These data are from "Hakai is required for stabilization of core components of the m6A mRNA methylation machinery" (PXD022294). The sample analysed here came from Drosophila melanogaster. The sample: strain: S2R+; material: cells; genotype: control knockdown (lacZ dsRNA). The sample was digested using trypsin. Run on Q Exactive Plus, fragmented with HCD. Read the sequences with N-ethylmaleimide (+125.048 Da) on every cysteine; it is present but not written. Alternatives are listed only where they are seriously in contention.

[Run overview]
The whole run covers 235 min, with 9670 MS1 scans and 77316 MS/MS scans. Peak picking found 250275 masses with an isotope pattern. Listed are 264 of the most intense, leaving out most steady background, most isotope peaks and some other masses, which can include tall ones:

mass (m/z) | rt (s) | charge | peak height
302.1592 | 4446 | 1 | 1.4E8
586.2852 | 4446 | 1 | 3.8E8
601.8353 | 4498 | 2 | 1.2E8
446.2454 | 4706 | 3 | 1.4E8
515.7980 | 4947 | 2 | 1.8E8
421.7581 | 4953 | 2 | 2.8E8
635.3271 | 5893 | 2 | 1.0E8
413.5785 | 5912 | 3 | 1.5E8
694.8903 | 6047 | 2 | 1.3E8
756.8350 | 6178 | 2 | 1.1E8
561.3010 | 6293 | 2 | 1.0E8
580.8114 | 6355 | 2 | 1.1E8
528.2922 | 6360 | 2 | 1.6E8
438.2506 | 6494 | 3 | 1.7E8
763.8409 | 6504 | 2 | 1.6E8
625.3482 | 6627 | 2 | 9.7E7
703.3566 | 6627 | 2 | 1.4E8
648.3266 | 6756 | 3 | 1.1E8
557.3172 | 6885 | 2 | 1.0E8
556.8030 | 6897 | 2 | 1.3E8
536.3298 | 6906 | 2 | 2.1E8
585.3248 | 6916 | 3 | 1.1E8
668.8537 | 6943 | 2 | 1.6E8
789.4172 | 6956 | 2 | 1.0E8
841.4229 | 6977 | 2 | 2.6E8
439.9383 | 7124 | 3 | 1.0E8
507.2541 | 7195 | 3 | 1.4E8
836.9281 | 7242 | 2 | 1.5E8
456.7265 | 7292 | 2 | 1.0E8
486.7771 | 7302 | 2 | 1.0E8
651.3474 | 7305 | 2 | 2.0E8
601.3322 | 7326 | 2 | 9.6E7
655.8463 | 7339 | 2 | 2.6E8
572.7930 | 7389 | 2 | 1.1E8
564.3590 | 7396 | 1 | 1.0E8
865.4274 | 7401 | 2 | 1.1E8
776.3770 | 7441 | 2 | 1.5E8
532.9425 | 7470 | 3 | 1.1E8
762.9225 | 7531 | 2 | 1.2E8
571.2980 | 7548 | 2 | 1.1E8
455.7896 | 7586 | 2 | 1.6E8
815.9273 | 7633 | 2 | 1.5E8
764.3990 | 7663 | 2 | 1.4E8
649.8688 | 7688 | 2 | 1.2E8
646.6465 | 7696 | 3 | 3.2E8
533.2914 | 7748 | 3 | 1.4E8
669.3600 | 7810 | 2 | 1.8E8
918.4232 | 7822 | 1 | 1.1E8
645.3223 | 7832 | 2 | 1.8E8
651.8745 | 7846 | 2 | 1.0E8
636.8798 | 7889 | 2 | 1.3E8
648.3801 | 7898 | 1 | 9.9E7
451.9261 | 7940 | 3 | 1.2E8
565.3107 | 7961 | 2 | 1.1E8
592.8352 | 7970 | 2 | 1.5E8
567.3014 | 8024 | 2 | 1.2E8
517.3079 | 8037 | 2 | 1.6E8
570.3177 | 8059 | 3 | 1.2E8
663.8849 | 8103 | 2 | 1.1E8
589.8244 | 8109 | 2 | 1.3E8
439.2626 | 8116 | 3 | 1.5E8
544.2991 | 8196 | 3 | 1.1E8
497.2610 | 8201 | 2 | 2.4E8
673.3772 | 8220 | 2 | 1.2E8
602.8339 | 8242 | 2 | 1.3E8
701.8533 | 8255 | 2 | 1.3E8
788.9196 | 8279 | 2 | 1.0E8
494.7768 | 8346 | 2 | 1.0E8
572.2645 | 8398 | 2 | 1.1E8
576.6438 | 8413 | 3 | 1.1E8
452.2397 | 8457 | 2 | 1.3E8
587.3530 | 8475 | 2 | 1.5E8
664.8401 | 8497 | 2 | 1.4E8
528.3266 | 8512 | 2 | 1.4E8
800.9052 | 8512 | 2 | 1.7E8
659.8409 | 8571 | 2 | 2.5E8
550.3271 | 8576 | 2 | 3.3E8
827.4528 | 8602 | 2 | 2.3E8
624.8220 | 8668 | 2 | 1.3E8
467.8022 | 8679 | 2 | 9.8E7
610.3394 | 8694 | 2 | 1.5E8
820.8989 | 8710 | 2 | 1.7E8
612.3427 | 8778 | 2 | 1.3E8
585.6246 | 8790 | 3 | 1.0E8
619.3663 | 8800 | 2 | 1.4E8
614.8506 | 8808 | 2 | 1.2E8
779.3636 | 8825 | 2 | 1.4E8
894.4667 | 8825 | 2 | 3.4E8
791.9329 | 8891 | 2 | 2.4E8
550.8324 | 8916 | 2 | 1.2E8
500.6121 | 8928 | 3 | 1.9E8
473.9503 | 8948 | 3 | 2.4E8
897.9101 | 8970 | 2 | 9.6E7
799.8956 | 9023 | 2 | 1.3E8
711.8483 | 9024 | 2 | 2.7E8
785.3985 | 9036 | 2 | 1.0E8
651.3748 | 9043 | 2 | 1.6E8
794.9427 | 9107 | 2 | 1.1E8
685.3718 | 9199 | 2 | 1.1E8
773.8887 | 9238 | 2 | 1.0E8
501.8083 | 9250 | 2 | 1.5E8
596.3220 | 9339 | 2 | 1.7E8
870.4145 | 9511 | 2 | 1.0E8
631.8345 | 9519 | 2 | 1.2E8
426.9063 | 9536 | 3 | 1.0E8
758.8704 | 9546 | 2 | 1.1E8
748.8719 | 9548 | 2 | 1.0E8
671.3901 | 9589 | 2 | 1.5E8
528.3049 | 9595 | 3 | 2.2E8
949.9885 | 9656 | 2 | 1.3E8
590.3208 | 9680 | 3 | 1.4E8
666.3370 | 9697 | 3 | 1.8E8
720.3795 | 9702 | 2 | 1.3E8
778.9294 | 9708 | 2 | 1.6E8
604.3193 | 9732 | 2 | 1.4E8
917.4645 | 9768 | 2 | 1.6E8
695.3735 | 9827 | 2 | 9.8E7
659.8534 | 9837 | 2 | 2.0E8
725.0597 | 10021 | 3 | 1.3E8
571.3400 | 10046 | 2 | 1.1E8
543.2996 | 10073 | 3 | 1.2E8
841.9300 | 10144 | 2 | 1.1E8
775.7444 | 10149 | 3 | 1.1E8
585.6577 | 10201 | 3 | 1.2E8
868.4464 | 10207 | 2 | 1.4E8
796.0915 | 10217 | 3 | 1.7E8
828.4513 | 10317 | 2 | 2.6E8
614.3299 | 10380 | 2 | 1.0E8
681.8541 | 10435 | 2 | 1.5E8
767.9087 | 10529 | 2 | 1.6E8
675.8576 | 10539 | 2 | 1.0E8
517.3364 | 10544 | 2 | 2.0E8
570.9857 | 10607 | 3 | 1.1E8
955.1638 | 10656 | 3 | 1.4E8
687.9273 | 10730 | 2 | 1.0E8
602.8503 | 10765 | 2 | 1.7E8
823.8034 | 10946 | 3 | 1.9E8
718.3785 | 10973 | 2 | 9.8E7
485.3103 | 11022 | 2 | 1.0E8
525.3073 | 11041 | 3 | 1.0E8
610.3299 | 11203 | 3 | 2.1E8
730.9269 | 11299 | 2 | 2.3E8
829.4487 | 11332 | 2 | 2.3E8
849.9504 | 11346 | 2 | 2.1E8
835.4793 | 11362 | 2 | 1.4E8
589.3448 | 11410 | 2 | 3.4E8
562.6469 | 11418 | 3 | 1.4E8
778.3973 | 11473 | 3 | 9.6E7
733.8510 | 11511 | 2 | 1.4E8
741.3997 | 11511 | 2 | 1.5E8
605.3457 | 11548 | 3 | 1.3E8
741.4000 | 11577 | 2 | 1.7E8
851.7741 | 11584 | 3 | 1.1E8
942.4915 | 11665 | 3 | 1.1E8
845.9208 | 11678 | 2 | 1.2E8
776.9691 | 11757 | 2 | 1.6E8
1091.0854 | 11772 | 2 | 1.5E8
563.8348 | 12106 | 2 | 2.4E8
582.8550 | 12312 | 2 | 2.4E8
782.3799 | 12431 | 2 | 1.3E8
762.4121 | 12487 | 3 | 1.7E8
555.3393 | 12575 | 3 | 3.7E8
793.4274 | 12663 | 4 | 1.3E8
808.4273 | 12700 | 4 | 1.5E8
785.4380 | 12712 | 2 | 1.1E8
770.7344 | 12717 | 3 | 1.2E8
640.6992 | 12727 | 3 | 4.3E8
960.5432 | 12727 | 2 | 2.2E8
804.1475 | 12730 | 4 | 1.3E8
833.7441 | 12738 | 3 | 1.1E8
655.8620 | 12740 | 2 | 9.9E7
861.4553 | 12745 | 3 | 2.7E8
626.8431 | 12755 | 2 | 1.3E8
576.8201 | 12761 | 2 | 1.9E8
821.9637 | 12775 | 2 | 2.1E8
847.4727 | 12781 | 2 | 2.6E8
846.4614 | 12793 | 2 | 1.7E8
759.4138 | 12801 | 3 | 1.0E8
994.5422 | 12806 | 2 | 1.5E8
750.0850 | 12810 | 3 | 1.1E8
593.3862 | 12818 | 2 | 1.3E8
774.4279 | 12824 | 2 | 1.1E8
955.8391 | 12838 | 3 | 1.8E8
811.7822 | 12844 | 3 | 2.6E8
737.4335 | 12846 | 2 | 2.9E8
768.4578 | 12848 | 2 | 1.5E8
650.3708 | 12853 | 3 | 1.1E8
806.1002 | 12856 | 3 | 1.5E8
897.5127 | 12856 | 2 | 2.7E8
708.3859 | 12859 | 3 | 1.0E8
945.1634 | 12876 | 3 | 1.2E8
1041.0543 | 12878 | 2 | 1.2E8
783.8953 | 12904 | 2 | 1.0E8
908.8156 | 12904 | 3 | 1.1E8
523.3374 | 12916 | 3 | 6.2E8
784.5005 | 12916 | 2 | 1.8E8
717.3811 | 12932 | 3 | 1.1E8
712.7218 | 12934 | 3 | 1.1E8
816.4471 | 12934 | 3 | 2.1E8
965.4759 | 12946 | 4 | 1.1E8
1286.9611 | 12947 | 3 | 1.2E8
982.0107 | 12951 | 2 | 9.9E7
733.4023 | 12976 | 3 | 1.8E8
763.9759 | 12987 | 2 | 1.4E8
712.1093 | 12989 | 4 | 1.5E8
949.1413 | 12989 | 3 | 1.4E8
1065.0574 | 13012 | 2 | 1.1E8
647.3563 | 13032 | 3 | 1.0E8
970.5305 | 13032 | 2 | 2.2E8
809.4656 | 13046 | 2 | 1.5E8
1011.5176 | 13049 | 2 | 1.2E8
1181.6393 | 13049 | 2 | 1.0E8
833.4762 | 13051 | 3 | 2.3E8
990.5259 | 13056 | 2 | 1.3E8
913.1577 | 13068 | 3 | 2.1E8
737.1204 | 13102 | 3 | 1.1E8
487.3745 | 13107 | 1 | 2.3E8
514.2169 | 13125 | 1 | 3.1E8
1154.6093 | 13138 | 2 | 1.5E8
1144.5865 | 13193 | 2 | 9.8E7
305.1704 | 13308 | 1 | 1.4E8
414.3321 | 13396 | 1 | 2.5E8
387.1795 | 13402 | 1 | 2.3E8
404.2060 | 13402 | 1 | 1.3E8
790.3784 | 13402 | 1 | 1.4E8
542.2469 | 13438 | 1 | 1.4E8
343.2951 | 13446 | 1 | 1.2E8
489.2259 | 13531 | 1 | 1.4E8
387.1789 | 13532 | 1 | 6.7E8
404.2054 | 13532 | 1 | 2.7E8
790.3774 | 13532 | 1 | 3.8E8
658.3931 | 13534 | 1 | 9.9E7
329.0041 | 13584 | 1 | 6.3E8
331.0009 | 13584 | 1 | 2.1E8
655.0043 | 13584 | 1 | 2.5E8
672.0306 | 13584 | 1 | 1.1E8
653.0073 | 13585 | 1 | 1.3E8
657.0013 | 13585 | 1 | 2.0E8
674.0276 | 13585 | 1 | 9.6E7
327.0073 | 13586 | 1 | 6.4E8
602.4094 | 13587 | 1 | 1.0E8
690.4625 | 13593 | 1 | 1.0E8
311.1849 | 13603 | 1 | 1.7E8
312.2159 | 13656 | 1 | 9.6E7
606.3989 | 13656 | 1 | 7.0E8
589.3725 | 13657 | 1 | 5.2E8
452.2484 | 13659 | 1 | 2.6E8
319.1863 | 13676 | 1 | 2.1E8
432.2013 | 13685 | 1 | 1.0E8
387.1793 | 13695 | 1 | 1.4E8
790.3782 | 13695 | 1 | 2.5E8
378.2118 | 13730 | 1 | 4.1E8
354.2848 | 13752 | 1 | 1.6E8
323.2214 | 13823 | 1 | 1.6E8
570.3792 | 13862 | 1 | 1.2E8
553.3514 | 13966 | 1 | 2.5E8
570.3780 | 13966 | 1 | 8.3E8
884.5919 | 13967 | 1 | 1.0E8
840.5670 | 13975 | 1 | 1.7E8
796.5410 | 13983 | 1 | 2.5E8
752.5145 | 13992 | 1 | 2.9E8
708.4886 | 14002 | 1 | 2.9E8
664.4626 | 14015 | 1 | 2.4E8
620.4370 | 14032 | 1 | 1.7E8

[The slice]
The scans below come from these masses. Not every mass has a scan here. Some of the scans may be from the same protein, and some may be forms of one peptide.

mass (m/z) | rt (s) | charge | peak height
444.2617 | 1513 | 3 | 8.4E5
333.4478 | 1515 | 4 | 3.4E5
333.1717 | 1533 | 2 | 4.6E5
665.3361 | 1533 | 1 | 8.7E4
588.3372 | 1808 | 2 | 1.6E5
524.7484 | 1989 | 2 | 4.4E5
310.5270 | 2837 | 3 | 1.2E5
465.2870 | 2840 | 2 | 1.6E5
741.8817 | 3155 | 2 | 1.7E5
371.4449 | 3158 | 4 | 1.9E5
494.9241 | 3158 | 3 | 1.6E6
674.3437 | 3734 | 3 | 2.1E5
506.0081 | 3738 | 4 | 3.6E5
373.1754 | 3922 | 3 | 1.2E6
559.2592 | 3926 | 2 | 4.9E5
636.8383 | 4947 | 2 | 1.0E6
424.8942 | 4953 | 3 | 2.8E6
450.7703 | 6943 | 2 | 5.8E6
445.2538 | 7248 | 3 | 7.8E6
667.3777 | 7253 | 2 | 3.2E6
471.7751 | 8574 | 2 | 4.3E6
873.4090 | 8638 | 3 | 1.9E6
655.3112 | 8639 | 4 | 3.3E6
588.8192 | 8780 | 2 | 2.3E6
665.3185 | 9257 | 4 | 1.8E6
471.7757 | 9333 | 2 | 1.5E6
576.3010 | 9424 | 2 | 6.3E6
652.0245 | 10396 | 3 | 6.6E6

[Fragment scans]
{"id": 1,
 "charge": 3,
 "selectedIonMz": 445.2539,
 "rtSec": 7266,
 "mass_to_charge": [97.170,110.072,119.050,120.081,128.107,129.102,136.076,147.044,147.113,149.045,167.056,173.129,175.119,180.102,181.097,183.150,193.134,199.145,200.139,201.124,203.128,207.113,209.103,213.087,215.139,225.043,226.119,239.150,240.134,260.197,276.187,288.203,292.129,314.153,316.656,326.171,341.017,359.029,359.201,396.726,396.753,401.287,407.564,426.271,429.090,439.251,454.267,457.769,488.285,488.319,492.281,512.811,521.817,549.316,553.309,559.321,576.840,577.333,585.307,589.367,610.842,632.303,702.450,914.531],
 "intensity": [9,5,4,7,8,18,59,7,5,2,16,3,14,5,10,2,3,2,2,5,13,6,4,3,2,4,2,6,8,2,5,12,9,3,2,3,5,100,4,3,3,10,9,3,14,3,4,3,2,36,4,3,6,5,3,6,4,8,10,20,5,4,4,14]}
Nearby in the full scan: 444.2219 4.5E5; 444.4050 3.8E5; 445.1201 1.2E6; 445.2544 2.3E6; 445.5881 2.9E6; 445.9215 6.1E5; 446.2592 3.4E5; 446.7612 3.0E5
Fragment matches:
| m/z | ion |
|---|---|
| 136.076 | imm. Y |
| 175.119 | y1 |
| 288.203 | y2 |
| 292.129 | b2 |
| 316.656 | b5^2 |
| 326.171 | int(PDL) |
| 401.287 | y3 |
| 439.251 | precursor-H2O^3 |
| 454.267 | int(KPDL) |
| 457.769 | y8^2 |
| 488.319 | y4 |
| 512.811 | y9-H2O^2 |
| 521.817 | y9^2 |
| 576.840 | y10-H2O^2 |
| 577.333 | y10-NH3^2 |
| 589.367 | y5 |
| 632.303 | b5 |
| 702.450 | y6 |
| 914.531 | y8 |
Candidates, best first:
* YQKPDLTSIIR (99%)

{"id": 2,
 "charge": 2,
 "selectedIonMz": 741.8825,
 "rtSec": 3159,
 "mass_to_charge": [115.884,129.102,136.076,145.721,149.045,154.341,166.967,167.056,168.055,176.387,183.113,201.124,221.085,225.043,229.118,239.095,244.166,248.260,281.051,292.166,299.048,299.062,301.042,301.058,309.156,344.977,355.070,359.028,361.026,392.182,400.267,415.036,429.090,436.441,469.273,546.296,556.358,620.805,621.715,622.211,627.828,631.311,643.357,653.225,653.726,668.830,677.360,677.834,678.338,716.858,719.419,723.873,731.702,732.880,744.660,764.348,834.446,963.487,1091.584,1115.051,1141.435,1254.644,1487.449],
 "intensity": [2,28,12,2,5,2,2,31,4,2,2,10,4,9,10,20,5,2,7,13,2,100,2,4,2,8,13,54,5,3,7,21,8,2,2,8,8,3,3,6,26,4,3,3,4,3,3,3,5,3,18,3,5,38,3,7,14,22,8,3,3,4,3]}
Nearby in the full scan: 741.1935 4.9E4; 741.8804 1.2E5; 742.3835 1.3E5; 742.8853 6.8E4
Fragment matches:
| m/z | ion |
|---|---|
| 129.102 | y1-H2O |
| 136.076 | imm. Y |
| 201.124 | a2 |
| 229.118 | b2 |
| 244.166 | y2 |
| 392.182 | b3 |
| 400.267 | y3 |
| 546.296 | y9^2 |
| 556.358 | y5 |
| 627.828 | y10^2 |
| 631.311 | b5-H2O |
| 668.830 | b11^2 |
| 677.360 | y11^2 |
| 719.419 | y6 |
| 732.880 | precursor-H2O^2 |
| 764.348 | b6 |
| 834.446 | y7 |
| 963.487 | y8 |
| 1091.584 | y9 |
| 1254.644 | y10 |
Candidates, best first:
* EVYKEDYGVRPK (99%)

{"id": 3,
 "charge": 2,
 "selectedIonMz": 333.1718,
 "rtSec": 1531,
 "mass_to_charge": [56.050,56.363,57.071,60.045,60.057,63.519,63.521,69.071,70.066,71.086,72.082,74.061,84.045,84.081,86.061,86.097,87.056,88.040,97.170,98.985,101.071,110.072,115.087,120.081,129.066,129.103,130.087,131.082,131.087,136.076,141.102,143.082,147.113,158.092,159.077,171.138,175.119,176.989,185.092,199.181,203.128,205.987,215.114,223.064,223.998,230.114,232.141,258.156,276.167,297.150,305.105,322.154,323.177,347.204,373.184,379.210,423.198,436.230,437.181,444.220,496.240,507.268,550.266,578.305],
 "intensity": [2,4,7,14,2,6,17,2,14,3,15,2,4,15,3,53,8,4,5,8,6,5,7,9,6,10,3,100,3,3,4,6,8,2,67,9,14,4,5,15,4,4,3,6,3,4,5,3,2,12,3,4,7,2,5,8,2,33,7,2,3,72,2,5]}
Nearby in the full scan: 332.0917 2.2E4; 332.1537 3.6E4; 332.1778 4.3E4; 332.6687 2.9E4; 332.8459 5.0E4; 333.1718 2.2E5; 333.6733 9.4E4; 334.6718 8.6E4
Fragment matches:
| m/z | ion |
|---|---|
| 60.045 | a1 |
| 101.071 | int(AG-CO) |
| 115.087 | int(AA-CO) |
| 120.081 | imm. F |
| 129.066 | int(AG) |
| 131.082 | a2 |
| 143.082 | int(AA) |
| 158.092 | y1-NH3 |
| 159.077 | b2 |
| 175.119 | y1 |
| 215.114 | y2-NH3 |
| 230.114 | b3 |
| 232.141 | y2 |
| 379.210 | y3 |
| 436.230 | y4 |
| 507.268 | y5 |
| 578.305 | y6 |
Candidates, best first:
* SAAGFGR (99%)

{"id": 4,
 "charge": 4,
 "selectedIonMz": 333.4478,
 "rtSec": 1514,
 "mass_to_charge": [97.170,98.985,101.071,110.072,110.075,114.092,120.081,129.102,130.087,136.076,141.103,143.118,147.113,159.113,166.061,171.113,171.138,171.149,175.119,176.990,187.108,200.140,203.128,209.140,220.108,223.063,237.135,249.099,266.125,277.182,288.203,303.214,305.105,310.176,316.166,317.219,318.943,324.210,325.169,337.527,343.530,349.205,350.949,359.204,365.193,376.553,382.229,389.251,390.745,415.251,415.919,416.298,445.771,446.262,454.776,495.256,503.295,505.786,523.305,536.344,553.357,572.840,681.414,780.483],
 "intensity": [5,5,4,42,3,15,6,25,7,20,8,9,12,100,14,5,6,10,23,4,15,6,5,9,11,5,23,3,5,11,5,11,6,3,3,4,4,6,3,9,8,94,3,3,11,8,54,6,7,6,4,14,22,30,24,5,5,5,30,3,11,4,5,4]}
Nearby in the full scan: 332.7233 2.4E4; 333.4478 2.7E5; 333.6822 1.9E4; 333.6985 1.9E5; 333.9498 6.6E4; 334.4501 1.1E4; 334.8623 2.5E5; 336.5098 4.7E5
Fragment matches:
| m/z | ion |
|---|---|
| 101.071 | imm. Q |
| 110.072 | imm. H |
| 159.113 | a2 |
| 175.119 | y1 |
| 187.108 | b2 |
| 200.140 | y3-NH3^2 |
| 209.140 | int(VH-CO) |
| 237.135 | int(VH) |
| 266.125 | int(HQ) |
| 277.182 | y4^2 |
| 303.214 | y2 |
| 343.530 | b9^3 |
| 349.205 | y8^3 |
| 365.193 | int(VHQ) |
| 382.229 | y9^3 |
| 390.745 | y6^2 |
| 415.251 | y10^3 |
| 416.298 | y3 |
| 446.262 | y7-NH3^2 |
| 454.776 | y7^2 |
| 505.786 | b9-H2O^2 |
| 523.305 | y8^2 |
| 553.357 | y4 |
| 572.840 | y9^2 |
| 681.414 | y5 |
| 780.483 | y6 |
Candidates, best first:
* SVVHQVQHIKR (99%)

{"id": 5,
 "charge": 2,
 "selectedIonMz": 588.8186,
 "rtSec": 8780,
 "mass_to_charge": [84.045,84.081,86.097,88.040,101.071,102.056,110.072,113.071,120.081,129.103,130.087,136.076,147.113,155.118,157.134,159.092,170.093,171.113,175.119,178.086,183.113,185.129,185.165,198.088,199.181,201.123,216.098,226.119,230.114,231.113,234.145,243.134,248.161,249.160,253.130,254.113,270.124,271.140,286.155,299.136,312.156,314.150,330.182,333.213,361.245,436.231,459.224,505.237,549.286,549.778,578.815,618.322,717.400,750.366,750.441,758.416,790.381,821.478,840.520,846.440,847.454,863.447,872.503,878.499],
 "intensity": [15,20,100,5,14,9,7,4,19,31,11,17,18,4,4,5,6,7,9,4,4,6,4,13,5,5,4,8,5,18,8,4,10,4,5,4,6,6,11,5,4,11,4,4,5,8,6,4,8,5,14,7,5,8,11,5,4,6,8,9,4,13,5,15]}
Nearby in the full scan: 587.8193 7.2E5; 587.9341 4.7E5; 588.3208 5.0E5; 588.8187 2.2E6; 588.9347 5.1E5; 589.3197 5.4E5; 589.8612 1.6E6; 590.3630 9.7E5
Fragment matches:
| m/z | ion |
|---|---|
| 84.045 | imm. E-H2O |
| 84.081 | imm. K-NH3 |
| 86.097 | imm. L/I |
| 102.056 | imm. E |
| 113.071 | a1 |
| 120.081 | imm. F |
| 129.103 | y1-H2O |
| 130.087 | y1-NH3 |
| 147.113 | y1 |
| 170.093 | a2 |
| 198.088 | b2 |
| 216.098 | int(GTG) |
| 230.114 | int(TGA) |
| 248.161 | y2 |
| 271.140 | a3 |
| 299.136 | b3 |
| 361.245 | y3 |
| 750.441 | y6 |
| 821.478 | y7 |
| 878.499 | y8 |
Candidates, best first:
* (+26.02)-NGTGAFELLTK (85%)

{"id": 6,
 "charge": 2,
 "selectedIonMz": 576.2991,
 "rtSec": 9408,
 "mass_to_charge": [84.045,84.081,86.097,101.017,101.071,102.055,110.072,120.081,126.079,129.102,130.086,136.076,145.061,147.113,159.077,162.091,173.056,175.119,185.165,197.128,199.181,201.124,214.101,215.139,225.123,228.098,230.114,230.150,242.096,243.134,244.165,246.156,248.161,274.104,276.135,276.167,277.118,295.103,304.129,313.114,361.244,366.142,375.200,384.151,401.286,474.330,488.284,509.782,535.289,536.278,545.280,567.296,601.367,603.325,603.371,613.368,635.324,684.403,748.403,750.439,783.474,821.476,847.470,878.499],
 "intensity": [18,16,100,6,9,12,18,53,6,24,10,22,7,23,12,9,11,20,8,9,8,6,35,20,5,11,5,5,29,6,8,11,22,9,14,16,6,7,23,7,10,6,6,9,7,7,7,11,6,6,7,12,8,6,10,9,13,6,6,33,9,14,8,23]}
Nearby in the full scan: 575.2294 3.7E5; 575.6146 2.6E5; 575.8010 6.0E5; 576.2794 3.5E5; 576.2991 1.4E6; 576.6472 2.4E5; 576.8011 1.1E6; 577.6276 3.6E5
Relative to scan 5, the neutral mass is about 25.04 Da lighter. Recurring here: that scan's y1, y2, y3, y6, y7 and y8. Shifted by that mass: that scan's b3 to 274.104.
Fragment matches:
| m/z | ion |
|---|---|
| 84.045 | imm. E-H2O |
| 84.081 | imm. K-NH3 |
| 86.097 | imm. L/I |
| 102.055 | imm. E |
| 120.081 | imm. F |
| 129.102 | y1-H2O |
| 130.086 | y1-NH3 |
| 145.061 | a2 |
| 147.113 | y1 |
| 159.077 | int(GT) |
| 173.056 | b2 |
| 197.128 | int(LT-H2O) |
| 215.139 | int(LT) |
| 225.123 | int(EL-H2O) |
| 230.114 | int(TGA) |
| 230.150 | y2-H2O |
| 243.134 | int(EL) |
| 248.161 | y2 |
| 274.104 | b3 |
| 276.135 | int(GAF) |
| 277.118 | int(FE) |
| 313.114 | b4-H2O |
| 361.244 | y3 |
| 384.151 | b5-H2O |
| 474.330 | y4 |
| 509.782 | y10-H2O^2 |
| 567.296 | precursor-H2O^2 |
| 603.371 | y5 |
| 750.439 | y6 |
| 821.476 | y7 |
| 878.499 | y8 |
Candidates, best first:
* N(+0.98)GTGAFELLTK (98%)

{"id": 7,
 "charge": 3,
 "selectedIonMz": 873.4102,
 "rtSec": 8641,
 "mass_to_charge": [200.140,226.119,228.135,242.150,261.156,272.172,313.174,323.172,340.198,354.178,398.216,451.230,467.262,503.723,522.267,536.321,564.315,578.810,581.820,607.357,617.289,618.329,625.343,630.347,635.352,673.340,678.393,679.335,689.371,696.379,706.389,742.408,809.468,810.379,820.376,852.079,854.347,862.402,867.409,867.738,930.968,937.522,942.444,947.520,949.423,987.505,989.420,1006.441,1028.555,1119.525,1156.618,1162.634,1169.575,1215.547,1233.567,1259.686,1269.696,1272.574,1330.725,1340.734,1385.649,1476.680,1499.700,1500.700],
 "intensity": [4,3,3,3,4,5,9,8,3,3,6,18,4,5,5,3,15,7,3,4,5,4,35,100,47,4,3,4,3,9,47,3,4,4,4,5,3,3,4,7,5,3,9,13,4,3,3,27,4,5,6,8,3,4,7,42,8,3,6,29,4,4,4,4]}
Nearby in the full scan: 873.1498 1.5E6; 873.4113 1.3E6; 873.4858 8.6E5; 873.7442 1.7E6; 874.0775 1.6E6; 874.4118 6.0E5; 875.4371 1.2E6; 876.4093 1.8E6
Fragment matches:
| m/z | ion |
|---|---|
| 261.156 | y2 |
| 398.216 | y3 |
| 503.723 | y8^2 |
| 617.289 | y10^2 |
| 673.340 | y5 |
| 810.379 | y14^2 |
| 820.376 | y6 |
| 852.079 | precursor-CH4SO^3 |
| 854.347 | b8-NH3 |
| 867.409 | precursor-H2O^3 |
| 867.738 | precursor-NH3^3 |
| 930.968 | y16^2 |
| 942.444 | y8-CH4SO |
| 949.423 | y7 |
| 987.505 | y17^2 |
| 989.420 | y8-NH3 |
| 1006.441 | y8 |
| 1119.525 | y9 |
| 1169.575 | y10-CH4SO |
| 1215.547 | b11 |
| 1233.567 | y10 |
| 1272.574 | b12 |
| 1385.649 | b13 |
| 1499.700 | b14 |
| 1500.700 | y13-H2O |
Candidates, best first:
* GNDDDQLLKTDGINIGEM(+15.99)FQHNK (99%)

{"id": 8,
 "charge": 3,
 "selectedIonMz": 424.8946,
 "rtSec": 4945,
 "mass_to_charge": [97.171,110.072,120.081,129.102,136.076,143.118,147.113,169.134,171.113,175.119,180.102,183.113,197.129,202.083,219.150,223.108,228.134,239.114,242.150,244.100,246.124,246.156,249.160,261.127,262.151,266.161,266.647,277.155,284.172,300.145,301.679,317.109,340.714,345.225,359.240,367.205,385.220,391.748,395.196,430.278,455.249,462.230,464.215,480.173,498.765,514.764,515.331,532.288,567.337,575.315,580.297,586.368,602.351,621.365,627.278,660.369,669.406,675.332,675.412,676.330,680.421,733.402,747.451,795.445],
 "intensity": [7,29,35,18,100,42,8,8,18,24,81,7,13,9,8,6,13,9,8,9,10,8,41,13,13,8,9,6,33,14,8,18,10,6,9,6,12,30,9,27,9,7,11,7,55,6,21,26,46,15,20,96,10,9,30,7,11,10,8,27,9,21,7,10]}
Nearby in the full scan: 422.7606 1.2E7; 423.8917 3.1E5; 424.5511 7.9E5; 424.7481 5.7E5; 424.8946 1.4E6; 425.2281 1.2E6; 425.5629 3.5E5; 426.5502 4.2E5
Fragment matches:
| m/z | ion |
|---|---|
| 110.072 | imm. H |
| 136.076 | imm. Y |
| 175.119 | y1 |
| 246.156 | y2 |
| 249.160 | a2 |
| 277.155 | b2 |
| 284.172 | y5^2 |
| 317.109 | int(SND) |
| 340.714 | y6^2 |
| 359.240 | y3 |
| 430.278 | y4 |
| 455.249 | y8^2 |
| 480.173 | int(YSND) |
| 498.765 | y9^2 |
| 567.337 | y5 |
| 580.297 | y10^2 |
| 680.421 | y6 |
| 795.445 | y7 |
Candidates, best first:
* LYSNDIHAIAR (99%)
Likely interfering peptide: IM(+15.99)AGLGIR, charge 2, m/z 423.75; its peaks: b2 261.127, y3 345.225, y5 515.331, y6 586.368, y7 733.402

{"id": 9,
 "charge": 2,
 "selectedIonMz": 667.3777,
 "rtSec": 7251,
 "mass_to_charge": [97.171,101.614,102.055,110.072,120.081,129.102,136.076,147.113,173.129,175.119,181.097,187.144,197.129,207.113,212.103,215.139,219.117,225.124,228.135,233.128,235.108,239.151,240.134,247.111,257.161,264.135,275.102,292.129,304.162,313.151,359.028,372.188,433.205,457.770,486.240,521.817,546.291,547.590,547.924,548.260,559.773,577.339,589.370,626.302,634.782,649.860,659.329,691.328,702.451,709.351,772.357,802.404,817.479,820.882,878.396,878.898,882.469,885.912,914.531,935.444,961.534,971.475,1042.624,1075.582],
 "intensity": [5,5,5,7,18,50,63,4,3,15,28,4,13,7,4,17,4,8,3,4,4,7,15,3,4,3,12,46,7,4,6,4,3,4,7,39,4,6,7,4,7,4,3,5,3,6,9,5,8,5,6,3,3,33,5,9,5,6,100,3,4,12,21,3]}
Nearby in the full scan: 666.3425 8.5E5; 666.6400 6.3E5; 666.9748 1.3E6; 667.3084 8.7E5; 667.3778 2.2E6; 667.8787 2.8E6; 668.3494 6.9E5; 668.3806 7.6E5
The same neutral mass as scan 1, at another charge and at about the same time. Shared peaks include that scan's b2, y1, y5, y6, y8, y8^2 and y9^2.
Fragment matches:
| m/z | ion |
|---|---|
| 136.076 | imm. Y |
| 175.119 | y1 |
| 187.144 | int(LT-CO) |
| 197.129 | int(LT-H2O) |
| 215.139 | int(LT) |
| 257.161 | int(QK) |
| 264.135 | a2 |
| 275.102 | b2-NH3 |
| 292.129 | b2 |
| 457.770 | y8^2 |
| 521.817 | y9^2 |
| 577.339 | y10-NH3^2 |
| 589.370 | y5 |
| 702.451 | y6 |
| 817.479 | y7 |
| 914.531 | y8 |
| 1042.624 | y9 |
Candidates, best first:
* YQKPDLTSIIR (99%)

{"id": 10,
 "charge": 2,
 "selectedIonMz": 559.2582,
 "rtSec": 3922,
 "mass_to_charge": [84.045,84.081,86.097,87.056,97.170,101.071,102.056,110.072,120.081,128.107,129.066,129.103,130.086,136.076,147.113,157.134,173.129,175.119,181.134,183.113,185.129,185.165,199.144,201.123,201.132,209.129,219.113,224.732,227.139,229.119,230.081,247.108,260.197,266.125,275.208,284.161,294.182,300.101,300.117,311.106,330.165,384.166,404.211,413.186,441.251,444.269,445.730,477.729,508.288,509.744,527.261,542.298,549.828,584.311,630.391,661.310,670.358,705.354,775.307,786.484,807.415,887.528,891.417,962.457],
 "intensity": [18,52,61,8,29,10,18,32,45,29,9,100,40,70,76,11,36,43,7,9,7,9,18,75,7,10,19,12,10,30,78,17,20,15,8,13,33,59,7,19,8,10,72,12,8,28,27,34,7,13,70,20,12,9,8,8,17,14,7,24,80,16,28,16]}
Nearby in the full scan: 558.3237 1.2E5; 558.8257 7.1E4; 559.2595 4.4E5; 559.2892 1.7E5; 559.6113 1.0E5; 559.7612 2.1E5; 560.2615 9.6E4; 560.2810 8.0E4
Fragment matches:
| m/z | ion |
|---|---|
| 84.045 | imm. Q-NH3 |
| 84.081 | imm. K-NH3 |
| 101.071 | imm. Q |
| 110.072 | imm. H |
| 120.081 | imm. F |
| 129.103 | y1-H2O |
| 130.086 | y1-NH3 |
| 136.076 | imm. Y |
| 147.113 | y1 |
| 247.108 | b2-CH4SO |
| 294.182 | y2 |
| 311.106 | b2 |
| 384.166 | b3-CH4SO |
| 404.211 | y6^2 |
| 441.251 | y3 |
| 445.730 | y7-CH4SO^2 |
| 477.729 | y7^2 |
| 527.261 | precursor-CH4SO^2 |
| 542.298 | y4 |
| 670.358 | y5 |
| 807.415 | y6 |
Candidates, best first:
* YM(+15.99)HQTFFK (99%)

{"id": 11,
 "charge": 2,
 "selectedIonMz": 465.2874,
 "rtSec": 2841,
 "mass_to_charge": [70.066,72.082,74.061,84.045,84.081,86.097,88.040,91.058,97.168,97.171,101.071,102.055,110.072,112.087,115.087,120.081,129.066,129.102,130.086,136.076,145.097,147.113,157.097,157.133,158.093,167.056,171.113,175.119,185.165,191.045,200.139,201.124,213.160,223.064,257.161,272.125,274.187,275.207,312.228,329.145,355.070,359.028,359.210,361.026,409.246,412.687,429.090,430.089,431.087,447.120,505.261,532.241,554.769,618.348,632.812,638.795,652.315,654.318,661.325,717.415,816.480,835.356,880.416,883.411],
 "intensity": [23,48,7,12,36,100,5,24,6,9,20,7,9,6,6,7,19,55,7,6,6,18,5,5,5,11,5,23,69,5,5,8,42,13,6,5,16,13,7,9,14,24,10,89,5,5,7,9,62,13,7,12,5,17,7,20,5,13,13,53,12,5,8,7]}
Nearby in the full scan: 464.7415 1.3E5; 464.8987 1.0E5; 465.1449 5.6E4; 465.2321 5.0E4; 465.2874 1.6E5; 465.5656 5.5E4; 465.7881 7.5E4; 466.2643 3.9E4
Fragment matches:
| m/z | ion |
|---|---|
| 72.082 | imm. V |
| 84.081 | imm. K-NH3 |
| 86.097 | imm. L/I |
| 88.040 | imm. D |
| 129.102 | y1-H2O |
| 130.086 | y1-NH3 |
| 147.113 | y1 |
| 185.165 | a2 |
| 213.160 | b2 |
| 275.207 | y2 |
| 312.228 | b3 |
| 359.210 | y6^2 |
| 505.261 | y4 |
| 618.348 | y5 |
| 717.415 | y6 |
| 816.480 | y7 |
Candidates, best first:
* IVVIDDKK (99%)

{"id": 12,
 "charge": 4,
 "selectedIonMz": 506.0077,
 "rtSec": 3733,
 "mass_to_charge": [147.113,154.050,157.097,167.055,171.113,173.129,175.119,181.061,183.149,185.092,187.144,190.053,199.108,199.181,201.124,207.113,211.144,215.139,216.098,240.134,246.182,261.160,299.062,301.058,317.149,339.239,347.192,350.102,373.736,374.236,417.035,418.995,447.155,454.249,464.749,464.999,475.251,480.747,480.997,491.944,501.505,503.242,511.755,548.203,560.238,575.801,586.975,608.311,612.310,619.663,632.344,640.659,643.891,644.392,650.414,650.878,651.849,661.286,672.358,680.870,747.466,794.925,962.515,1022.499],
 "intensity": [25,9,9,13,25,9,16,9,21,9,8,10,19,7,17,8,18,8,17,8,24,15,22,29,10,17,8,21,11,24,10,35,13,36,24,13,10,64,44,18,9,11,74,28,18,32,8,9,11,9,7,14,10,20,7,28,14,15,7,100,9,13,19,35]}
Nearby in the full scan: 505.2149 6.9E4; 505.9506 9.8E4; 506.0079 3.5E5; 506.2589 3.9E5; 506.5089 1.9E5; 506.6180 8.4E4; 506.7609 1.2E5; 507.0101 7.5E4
Fragment matches:
| m/z | ion |
|---|---|
| 147.113 | y1 |
| 157.097 | int(PS-CO) |
| 171.113 | a2 |
| 183.149 | int(IP-CO) |
| 185.092 | int(PS) |
| 199.108 | b2 |
| 211.144 | int(IP) |
| 339.239 | int(PIK) |
| 347.192 | y3 |
| 350.102 | int(SM(+15.99)D) |
| 447.155 | int(PSM(+15.99)D) |
| 454.249 | y12^3 |
| 475.251 | y4 |
| 480.747 | y17^4 |
| 480.997 | y17^4 M+1 |
| 491.944 | y13^3 |
| 501.505 | precursor-H2O^4 |
| 503.242 | y9-NH3^2 |
| 511.755 | y9^2 |
| 548.203 | b5 |
| 560.238 | int(PSM(+15.99)DI) |
| 575.801 | y10^2 |
| 608.311 | y16^3 |
| 612.310 | y5 |
| 632.344 | y11^2 |
| 640.659 | y17^3 |
| 661.286 | b6 |
| 672.358 | y12-NH3^2 |
| 680.870 | y12^2 |
| 794.925 | y14^2 |
| 1022.499 | y9 |
Candidates, best first:
* TPSM(+15.99)DIPIKPGQQHQAEK (99%)

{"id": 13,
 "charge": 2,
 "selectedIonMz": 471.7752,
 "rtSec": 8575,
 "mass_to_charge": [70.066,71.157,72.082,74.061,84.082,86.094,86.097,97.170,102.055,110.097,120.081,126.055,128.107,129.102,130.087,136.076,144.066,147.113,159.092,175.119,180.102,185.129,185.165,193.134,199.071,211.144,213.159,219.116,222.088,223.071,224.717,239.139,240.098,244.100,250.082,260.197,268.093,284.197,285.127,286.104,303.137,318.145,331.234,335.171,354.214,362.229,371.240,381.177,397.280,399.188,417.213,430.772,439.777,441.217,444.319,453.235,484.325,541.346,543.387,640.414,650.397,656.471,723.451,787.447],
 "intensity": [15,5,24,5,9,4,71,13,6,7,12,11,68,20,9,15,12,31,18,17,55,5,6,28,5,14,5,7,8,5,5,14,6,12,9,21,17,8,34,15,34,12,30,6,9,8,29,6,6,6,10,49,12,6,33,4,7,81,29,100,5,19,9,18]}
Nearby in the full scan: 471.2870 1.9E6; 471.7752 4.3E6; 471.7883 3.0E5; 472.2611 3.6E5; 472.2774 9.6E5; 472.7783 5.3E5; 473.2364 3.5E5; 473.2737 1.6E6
Fragment matches:
| m/z | ion |
|---|---|
| 70.066 | imm. P |
| 72.082 | imm. V |
| 86.097 | imm. L/I |
| 128.107 | a1 |
| 175.119 | y1 |
| 211.144 | int(LP) |
| 239.139 | b2-CH4SO |
| 285.127 | b2-H2O |
| 303.137 | b2 |
| 354.214 | y3-NH3 |
| 371.240 | y3 |
| 439.777 | precursor-CH4SO^2 |
| 441.217 | b4-H2O |
| 484.325 | y4 |
| 541.346 | y5 |
| 640.414 | y6 |
| 723.451 | y7-CH4SO |
| 787.447 | y7 |
Candidates, best first:
* (+42.01)-LM(+15.99)VGLPVR (85%)

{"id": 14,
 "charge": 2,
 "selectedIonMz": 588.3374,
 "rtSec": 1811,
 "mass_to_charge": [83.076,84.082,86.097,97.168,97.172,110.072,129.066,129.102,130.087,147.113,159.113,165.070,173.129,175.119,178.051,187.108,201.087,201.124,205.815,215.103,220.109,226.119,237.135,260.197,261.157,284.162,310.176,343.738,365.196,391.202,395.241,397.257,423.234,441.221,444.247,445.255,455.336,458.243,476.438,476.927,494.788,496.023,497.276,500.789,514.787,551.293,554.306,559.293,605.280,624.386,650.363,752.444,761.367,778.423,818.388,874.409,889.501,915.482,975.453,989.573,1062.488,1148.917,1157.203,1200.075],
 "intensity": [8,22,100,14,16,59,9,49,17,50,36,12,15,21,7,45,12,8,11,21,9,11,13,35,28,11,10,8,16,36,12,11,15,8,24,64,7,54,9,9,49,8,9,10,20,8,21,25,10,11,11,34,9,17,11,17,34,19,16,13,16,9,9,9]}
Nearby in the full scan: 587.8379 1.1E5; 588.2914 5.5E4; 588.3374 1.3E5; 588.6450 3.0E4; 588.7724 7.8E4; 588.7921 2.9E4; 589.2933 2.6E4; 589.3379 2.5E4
Fragment matches:
| m/z | ion |
|---|---|
| 84.082 | imm. K-NH3 |
| 86.097 | imm. L/I |
| 110.072 | imm. H |
| 129.102 | y1-H2O |
| 130.087 | y1-NH3 |
| 147.113 | y1 |
| 159.113 | a2 |
| 187.108 | b2 |
| 237.135 | int(VH) |
| 260.197 | y2 |
| 365.196 | int(VHQ) |
| 395.241 | a4 |
| 397.257 | y3 |
| 423.234 | b4 |
| 445.255 | y7^2 |
| 458.243 | b8^2 |
| 494.788 | y8^2 |
| 514.787 | b9^2 |
| 551.293 | b5 |
| 624.386 | y5 |
| 650.363 | b6 |
| 752.444 | y6 |
| 778.423 | b7 |
| 889.501 | y7 |
| 915.482 | b8 |
Candidates, best first:
* SVVHQVQHIK as its M+1 isotope (99%)

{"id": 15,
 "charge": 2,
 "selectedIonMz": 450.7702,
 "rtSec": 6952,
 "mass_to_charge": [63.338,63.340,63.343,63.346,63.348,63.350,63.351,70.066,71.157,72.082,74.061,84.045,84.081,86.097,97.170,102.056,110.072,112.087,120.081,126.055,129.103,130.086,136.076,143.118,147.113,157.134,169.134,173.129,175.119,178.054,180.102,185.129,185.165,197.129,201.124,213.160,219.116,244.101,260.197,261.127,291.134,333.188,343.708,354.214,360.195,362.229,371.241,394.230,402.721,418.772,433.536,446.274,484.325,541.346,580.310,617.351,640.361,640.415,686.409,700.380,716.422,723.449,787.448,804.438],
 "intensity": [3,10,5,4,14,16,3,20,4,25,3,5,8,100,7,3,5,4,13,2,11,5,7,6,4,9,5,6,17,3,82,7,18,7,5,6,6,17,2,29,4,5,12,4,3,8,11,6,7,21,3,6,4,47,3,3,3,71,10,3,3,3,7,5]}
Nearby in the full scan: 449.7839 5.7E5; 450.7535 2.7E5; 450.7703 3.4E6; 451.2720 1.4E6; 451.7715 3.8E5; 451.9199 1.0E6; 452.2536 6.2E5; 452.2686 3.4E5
Against scan 13, this peptide measures about 42.01 Da lighter. The peaks in common include scan 13's y1, y3, y4, y5, y6 and y7. Shifted by that mass: scan 13's b2 to 261.127.
Fragment matches:
| m/z | ion |
|---|---|
| 70.066 | imm. P |
| 72.082 | imm. V |
| 86.097 | imm. L/I |
| 112.087 | imm. R-NH3 |
| 175.119 | y1 |
| 197.129 | b2-CH4SO |
| 261.127 | b2 |
| 354.214 | y3-NH3 |
| 360.195 | b3 |
| 362.229 | y7-CH4SO^2 |
| 371.241 | y3 |
| 394.230 | y7^2 |
| 418.772 | precursor-CH4SO^2 |
| 484.325 | y4 |
| 541.346 | y5 |
| 640.415 | y6 |
| 723.449 | y7-CH4SO |
| 787.448 | y7 |
Candidates, best first:
* LM(+15.99)VGLPVR (99%)

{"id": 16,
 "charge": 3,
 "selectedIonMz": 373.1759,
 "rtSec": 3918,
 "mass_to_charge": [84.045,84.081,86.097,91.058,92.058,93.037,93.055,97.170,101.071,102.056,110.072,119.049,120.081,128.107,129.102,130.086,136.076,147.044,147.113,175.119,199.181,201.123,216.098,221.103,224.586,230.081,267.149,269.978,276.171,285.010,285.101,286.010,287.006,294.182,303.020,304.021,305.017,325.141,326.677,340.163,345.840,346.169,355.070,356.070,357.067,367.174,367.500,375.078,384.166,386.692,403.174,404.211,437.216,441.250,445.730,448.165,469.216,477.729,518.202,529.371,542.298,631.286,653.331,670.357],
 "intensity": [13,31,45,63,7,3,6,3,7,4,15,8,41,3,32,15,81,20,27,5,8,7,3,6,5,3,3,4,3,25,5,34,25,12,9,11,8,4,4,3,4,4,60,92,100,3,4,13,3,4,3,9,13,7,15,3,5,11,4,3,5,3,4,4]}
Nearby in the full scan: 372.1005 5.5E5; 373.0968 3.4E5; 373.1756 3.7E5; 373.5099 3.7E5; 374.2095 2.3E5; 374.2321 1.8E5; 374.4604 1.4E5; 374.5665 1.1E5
The same neutral mass as scan 10, in a different charge state and at about the same time. Recurring here: scan 10's y1, y2, y3, y4, y5, y6^2 and y7^2.
Fragment matches:
| m/z | ion |
|---|---|
| 84.045 | imm. Q-NH3 |
| 84.081 | imm. K-NH3 |
| 101.071 | imm. Q |
| 110.072 | imm. H |
| 120.081 | imm. F |
| 129.102 | y1-H2O |
| 130.086 | y1-NH3 |
| 136.076 | imm. Y |
| 147.113 | y1 |
| 224.586 | b3^2 |
| 276.171 | y2-H2O |
| 294.182 | y2 |
| 326.677 | y5-H2O^2 |
| 367.174 | precursor-H2O^3 |
| 367.500 | precursor-NH3^3 |
| 384.166 | b3-CH4SO |
| 404.211 | y6^2 |
| 441.250 | y3 |
| 445.730 | y7-CH4SO^2 |
| 448.165 | b3 |
| 469.216 | y7-NH3^2 |
| 477.729 | y7^2 |
| 542.298 | y4 |
| 653.331 | y5-NH3 |
| 670.357 | y5 |
Candidates, best first:
* YM(+15.99)HQTFFK (99%)

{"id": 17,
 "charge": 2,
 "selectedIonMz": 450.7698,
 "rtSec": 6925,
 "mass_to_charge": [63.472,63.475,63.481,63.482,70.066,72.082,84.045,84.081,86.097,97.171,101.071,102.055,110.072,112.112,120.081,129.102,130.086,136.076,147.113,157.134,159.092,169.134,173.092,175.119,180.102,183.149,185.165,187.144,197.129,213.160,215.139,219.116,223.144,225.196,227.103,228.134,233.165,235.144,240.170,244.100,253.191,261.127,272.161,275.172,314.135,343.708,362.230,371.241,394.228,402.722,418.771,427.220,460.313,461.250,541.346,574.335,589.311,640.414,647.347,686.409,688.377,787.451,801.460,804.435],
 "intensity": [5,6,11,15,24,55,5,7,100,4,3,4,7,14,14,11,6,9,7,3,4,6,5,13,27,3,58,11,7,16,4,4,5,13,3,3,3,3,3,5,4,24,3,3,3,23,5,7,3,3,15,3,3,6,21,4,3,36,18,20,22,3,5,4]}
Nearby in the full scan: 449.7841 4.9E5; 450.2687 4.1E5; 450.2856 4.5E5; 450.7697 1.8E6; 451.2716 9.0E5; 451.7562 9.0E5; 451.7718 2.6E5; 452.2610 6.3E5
The same precursor as scan 15 and at about the same time. Shared peaks include that scan's b2, y1, y3, y5, y6, y7 and y7^2.
Fragment matches:
| m/z | ion |
|---|---|
| 70.066 | imm. P |
| 72.082 | imm. V |
| 86.097 | imm. L/I |
| 175.119 | y1 |
| 197.129 | b2-CH4SO |
| 261.127 | b2 |
| 362.230 | y7-CH4SO^2 |
| 371.241 | y3 |
| 394.228 | y7^2 |
| 418.771 | precursor-CH4SO^2 |
| 541.346 | y5 |
| 640.414 | y6 |
| 787.451 | y7 |
Candidates, best first:
* LM(+15.99)VGLPVR (98%)

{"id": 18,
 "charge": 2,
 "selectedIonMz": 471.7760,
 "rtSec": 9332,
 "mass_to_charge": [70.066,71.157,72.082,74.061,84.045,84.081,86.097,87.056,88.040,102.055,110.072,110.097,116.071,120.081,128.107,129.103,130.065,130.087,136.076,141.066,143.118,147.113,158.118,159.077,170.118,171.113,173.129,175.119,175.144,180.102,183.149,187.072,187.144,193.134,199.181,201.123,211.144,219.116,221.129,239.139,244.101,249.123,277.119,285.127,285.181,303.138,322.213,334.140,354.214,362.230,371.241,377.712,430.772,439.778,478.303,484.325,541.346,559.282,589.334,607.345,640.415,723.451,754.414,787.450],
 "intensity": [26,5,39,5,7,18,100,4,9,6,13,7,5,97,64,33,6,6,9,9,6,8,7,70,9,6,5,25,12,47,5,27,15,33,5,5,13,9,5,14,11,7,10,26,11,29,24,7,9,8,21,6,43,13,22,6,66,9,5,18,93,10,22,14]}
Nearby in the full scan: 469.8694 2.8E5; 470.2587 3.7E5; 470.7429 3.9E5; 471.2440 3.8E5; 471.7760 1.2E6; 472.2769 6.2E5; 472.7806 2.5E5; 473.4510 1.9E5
The same precursor as scan 13, but 13 min later. Recurring here: that scan's b2, y1, y3, y4, y5, y6 and y7.
Fragment matches:
| m/z | ion |
|---|---|
| 70.066 | imm. P |
| 72.082 | imm. V |
| 86.097 | imm. L/I |
| 128.107 | a1 |
| 143.118 | int(GL-CO) |
| 171.113 | int(GL) |
| 175.119 | y1 |
| 183.149 | int(LP-CO) |
| 211.144 | int(LP) |
| 239.139 | b2-CH4SO |
| 285.127 | b2-H2O |
| 303.138 | b2 |
| 354.214 | y3-NH3 |
| 371.241 | y3 |
| 439.778 | precursor-CH4SO^2 |
| 484.325 | y4 |
| 541.346 | y5 |
| 640.415 | y6 |
| 723.451 | y7-CH4SO |
| 787.450 | y7 |
Candidates, best first:
* (+42.01)-LM(+15.99)VGLPVR (85%)

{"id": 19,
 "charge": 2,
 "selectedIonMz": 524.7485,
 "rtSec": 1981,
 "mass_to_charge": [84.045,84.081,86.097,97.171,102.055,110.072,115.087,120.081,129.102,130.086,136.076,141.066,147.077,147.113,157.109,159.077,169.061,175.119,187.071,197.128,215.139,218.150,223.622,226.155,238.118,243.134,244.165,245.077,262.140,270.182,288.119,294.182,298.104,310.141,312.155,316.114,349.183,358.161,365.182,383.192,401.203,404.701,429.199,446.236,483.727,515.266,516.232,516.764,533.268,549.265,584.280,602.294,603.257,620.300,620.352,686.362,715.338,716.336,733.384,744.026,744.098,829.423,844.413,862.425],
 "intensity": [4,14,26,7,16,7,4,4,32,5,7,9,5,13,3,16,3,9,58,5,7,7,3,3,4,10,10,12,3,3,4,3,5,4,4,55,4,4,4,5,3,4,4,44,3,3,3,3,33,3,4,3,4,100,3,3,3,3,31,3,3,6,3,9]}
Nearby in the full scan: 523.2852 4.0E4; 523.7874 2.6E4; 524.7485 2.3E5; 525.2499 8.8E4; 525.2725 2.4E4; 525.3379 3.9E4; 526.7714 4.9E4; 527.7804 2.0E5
Fragment matches:
| m/z | ion |
|---|---|
| 84.045 | imm. E-H2O |
| 86.097 | imm. L/I |
| 102.055 | imm. E |
| 157.109 | y1-H2O |
| 159.077 | a2 |
| 169.061 | b2-H2O |
| 175.119 | y1 |
| 187.071 | b2 |
| 215.139 | int(EL-CO) |
| 243.134 | int(EL) |
| 245.077 | int(DE) |
| 288.119 | a3 |
| 298.104 | b3-H2O |
| 316.114 | b3 |
| 349.183 | y3 |
| 358.161 | int(DEL) |
| 401.203 | a4 |
| 429.199 | b4 |
| 446.236 | y4 |
| 516.232 | b5 |
| 533.268 | y5 |
| 602.294 | y6-H2O |
| 603.257 | b6 |
| 620.300 | y6 |
| 733.384 | y7 |
| 844.413 | y8-H2O |
| 862.425 | y8 |
Candidates, best first:
* ADELSSPSSR (99%)

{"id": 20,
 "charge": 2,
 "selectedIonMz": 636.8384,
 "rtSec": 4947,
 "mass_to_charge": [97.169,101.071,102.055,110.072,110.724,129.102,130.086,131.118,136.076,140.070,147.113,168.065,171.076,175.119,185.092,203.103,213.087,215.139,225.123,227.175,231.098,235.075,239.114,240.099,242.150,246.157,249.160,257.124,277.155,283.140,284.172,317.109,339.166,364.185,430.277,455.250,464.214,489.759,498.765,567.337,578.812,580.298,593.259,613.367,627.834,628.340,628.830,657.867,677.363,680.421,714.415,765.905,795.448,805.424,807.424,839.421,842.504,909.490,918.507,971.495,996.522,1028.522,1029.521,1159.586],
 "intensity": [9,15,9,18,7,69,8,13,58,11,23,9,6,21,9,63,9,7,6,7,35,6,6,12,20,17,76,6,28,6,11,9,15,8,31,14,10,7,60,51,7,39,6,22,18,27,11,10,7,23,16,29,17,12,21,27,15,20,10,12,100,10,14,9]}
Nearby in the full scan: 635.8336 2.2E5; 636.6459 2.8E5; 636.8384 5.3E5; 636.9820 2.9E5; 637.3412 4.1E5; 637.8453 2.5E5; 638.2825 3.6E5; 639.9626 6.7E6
Same neutral mass as scan 8, at another charge and at about the same time. Shared peaks include that scan's y4, y5, y5^2, y6, y7, y8^2, y9^2 and y10^2.
Fragment matches:
| m/z | ion |
|---|---|
| 110.072 | imm. H |
| 136.076 | imm. Y |
| 175.119 | y1 |
| 246.157 | y2 |
| 249.160 | a2 |
| 277.155 | b2 |
| 284.172 | y5^2 |
| 317.109 | int(SND) |
| 364.185 | b3 |
| 430.277 | y4 |
| 455.250 | y8^2 |
| 489.759 | y9-H2O^2 |
| 498.765 | y9^2 |
| 567.337 | y5 |
| 580.298 | y10^2 |
| 593.259 | b5 |
| 627.834 | precursor-H2O^2 |
| 628.340 | precursor-H2O^2 M+1 |
| 680.421 | y6 |
| 795.448 | y7 |
| 909.490 | y8 |
| 996.522 | y9 |
| 1159.586 | y10 |
Candidates, best first:
* LYSNDIHAIAR (99%)

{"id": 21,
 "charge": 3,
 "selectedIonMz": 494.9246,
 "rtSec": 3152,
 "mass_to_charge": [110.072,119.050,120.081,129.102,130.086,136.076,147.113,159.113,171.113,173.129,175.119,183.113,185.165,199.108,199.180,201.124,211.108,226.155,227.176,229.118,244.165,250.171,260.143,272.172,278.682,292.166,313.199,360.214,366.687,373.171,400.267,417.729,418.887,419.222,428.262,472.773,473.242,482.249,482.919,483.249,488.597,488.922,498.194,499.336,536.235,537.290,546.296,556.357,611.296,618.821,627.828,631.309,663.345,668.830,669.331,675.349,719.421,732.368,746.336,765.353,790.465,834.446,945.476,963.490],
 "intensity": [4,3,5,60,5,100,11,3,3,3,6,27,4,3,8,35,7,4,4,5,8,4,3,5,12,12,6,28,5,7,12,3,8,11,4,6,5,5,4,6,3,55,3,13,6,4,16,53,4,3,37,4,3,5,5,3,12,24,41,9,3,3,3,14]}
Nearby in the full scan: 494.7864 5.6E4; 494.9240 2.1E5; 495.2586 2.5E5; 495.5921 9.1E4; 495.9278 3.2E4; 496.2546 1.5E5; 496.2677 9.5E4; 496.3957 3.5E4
Same neutral mass as scan 2, at another charge and at about the same time. Shared peaks include that scan's y2, y3, y5, y6, y7, y8, y9^2 and y10^2.
Fragment matches:
| m/z | ion |
|---|---|
| 129.102 | y1-H2O |
| 130.086 | y1-NH3 |
| 136.076 | imm. Y |
| 147.113 | y1 |
| 201.124 | a2 |
| 211.108 | b2-H2O |
| 226.155 | y2-H2O |
| 229.118 | b2 |
| 244.165 | y2 |
| 250.171 | y4^2 |
| 278.682 | y5^2 |
| 292.166 | int(YK) |
| 313.199 | int(GVR) |
| 360.214 | y6^2 |
| 373.171 | int(KED) |
| 400.267 | y3 |
| 417.729 | y7^2 |
| 418.887 | y10^3 |
| 419.222 | y10^3 M+1 |
| 473.242 | y8-H2O^2 |
| 482.249 | y8^2 |
| 488.922 | precursor-H2O^3 |
| 499.336 | y4 |
| 536.235 | int(YKED) |
| 537.290 | y9-H2O^2 |
| 546.296 | y9^2 |
| 556.357 | y5 |
| 611.296 | b10-H2O^2 |
| 618.821 | y10-H2O^2 |
| 627.828 | y10^2 |
| 631.309 | b5-H2O |
| 668.830 | b11^2 |
| 669.331 | b11^2 M+1 |
| 719.421 | y6 |
| 746.336 | b6-H2O |
| 834.446 | y7 |
| 945.476 | y8-H2O |
| 963.490 | y8 |
Candidates, best first:
* EVYKEDYGVRPK (99%)

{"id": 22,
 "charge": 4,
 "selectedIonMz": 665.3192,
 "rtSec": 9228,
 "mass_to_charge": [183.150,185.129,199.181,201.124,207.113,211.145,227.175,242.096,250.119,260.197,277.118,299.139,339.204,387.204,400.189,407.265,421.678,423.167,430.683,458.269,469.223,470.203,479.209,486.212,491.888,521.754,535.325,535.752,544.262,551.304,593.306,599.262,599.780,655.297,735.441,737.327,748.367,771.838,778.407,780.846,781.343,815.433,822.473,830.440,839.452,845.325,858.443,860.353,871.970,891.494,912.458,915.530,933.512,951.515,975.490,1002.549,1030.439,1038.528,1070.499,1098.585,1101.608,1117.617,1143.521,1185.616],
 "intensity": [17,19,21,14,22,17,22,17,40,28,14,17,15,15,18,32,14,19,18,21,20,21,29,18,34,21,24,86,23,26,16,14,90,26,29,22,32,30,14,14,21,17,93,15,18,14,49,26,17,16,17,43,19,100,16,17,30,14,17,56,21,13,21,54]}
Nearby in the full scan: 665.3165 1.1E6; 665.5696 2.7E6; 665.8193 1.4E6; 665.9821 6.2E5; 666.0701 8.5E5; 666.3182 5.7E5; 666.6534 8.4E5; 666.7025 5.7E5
Fragment matches:
| m/z | ion |
|---|---|
| 183.150 | int(PL-CO) |
| 201.124 | int(SL) |
| 211.145 | int(PL) |
| 260.197 | y2 |
| 277.118 | int(FE) |
| 339.204 | int(PLQ) |
| 400.189 | b11^3 |
| 407.265 | y3 |
| 421.678 | b8-H2O^2 |
| 430.683 | b8^2 |
| 470.203 | b9-H2O^2 |
| 479.209 | b9^2 |
| 491.888 | b13^3 |
| 535.325 | y4 |
| 535.752 | b10^2 |
| 593.306 | y10^2 |
| 599.262 | b5 |
| 599.780 | b11^2 |
| 655.297 | b12-NH3^2 |
| 735.441 | y6 |
| 737.327 | b13^2 |
| 771.838 | b14-H2O^2 |
| 780.846 | b14^2 |
| 781.343 | b14^2 M+1 |
| 822.473 | y7 |
| 860.353 | b8 |
| 933.512 | y8-H2O |
| 951.515 | y8 |
| 1070.499 | b10 |
| 1098.585 | y9 |
| 1185.616 | y10 |
Candidates, best first:
* KGM(+15.99)EHSSSPLQQM(+15.99)SFESSLQFLK (99%)
Likely interfering peptide: NYHAPM(+15.99)DLM(+15.99)LELNQFK, charge 3, m/z 665.98; its peaks: b4 486.212, y6 778.407, b7 845.325, y7 891.494, y8 1038.528

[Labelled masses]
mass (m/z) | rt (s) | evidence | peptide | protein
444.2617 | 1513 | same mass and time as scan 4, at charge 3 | SVVHQVQHIKR | RpI1
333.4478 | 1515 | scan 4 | SVVHQVQHIKR | RpI1
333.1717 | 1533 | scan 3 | SAAGFGR | RpI1
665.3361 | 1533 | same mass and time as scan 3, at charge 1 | SAAGFGR | RpI1
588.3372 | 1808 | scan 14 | SVVHQVQHIK as its M+1 isotope | RpI1
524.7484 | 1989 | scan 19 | ADELSSPSSR | RpI1
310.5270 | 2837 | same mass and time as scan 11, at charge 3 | IVVIDDKK | RpI1
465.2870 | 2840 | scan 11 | IVVIDDKK | RpI1
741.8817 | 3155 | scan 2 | EVYKEDYGVRPK | RpI1
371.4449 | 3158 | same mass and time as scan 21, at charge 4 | EVYKEDYGVRPK | RpI1
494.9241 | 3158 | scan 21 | EVYKEDYGVRPK | RpI1
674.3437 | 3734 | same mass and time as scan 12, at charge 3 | TPSM(+15.99)DIPIKPGQQHQAEK | RpI1
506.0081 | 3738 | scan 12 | TPSM(+15.99)DIPIKPGQQHQAEK | RpI1
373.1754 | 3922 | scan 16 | YM(+15.99)HQTFFK | RpI1
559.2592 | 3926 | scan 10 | YM(+15.99)HQTFFK | RpI1
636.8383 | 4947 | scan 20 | LYSNDIHAIAR | RpI1
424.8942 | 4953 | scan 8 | LYSNDIHAIAR | RpI1
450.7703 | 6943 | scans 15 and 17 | LM(+15.99)VGLPVR | RpI1
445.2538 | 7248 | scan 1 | YQKPDLTSIIR | RpI1
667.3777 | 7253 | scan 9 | YQKPDLTSIIR | RpI1
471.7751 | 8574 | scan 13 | (+42.01)-LM(+15.99)VGLPVR | RpI1
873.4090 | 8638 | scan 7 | GNDDDQLLKTDGINIGEM(+15.99)FQHNK | RpI1
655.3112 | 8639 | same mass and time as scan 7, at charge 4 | GNDDDQLLKTDGINIGEM(+15.99)FQHNK | RpI1
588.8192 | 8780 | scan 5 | (+26.02)-NGTGAFELLTK | RpI1
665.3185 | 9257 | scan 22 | KGM(+15.99)EHSSSPLQQM(+15.99)SFESSLQFLK | RpI1
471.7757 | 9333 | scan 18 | (+42.01)-LM(+15.99)VGLPVR | RpI1
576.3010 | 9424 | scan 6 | N(+0.98)GTGAFELLTK | RpI1
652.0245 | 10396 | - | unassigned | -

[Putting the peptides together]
- Scans 1, 2, 3, 4, 5, 6, 7, 8, 9, 10, 11, 12, 13, 14, 15, 16, 17, 18, 19, 20, 21 and 22: 14 peptides of DNA-directed RNA polymerase I subunit RPA1 (RpI1, P91875). These scans cover residues 1228-1245, 1288-1299, 1304-1311, 1329-1336, 1461-1471, 1477-1487, 1493-1515, 1522-1532 and 1582-1640 of its 1642 residues.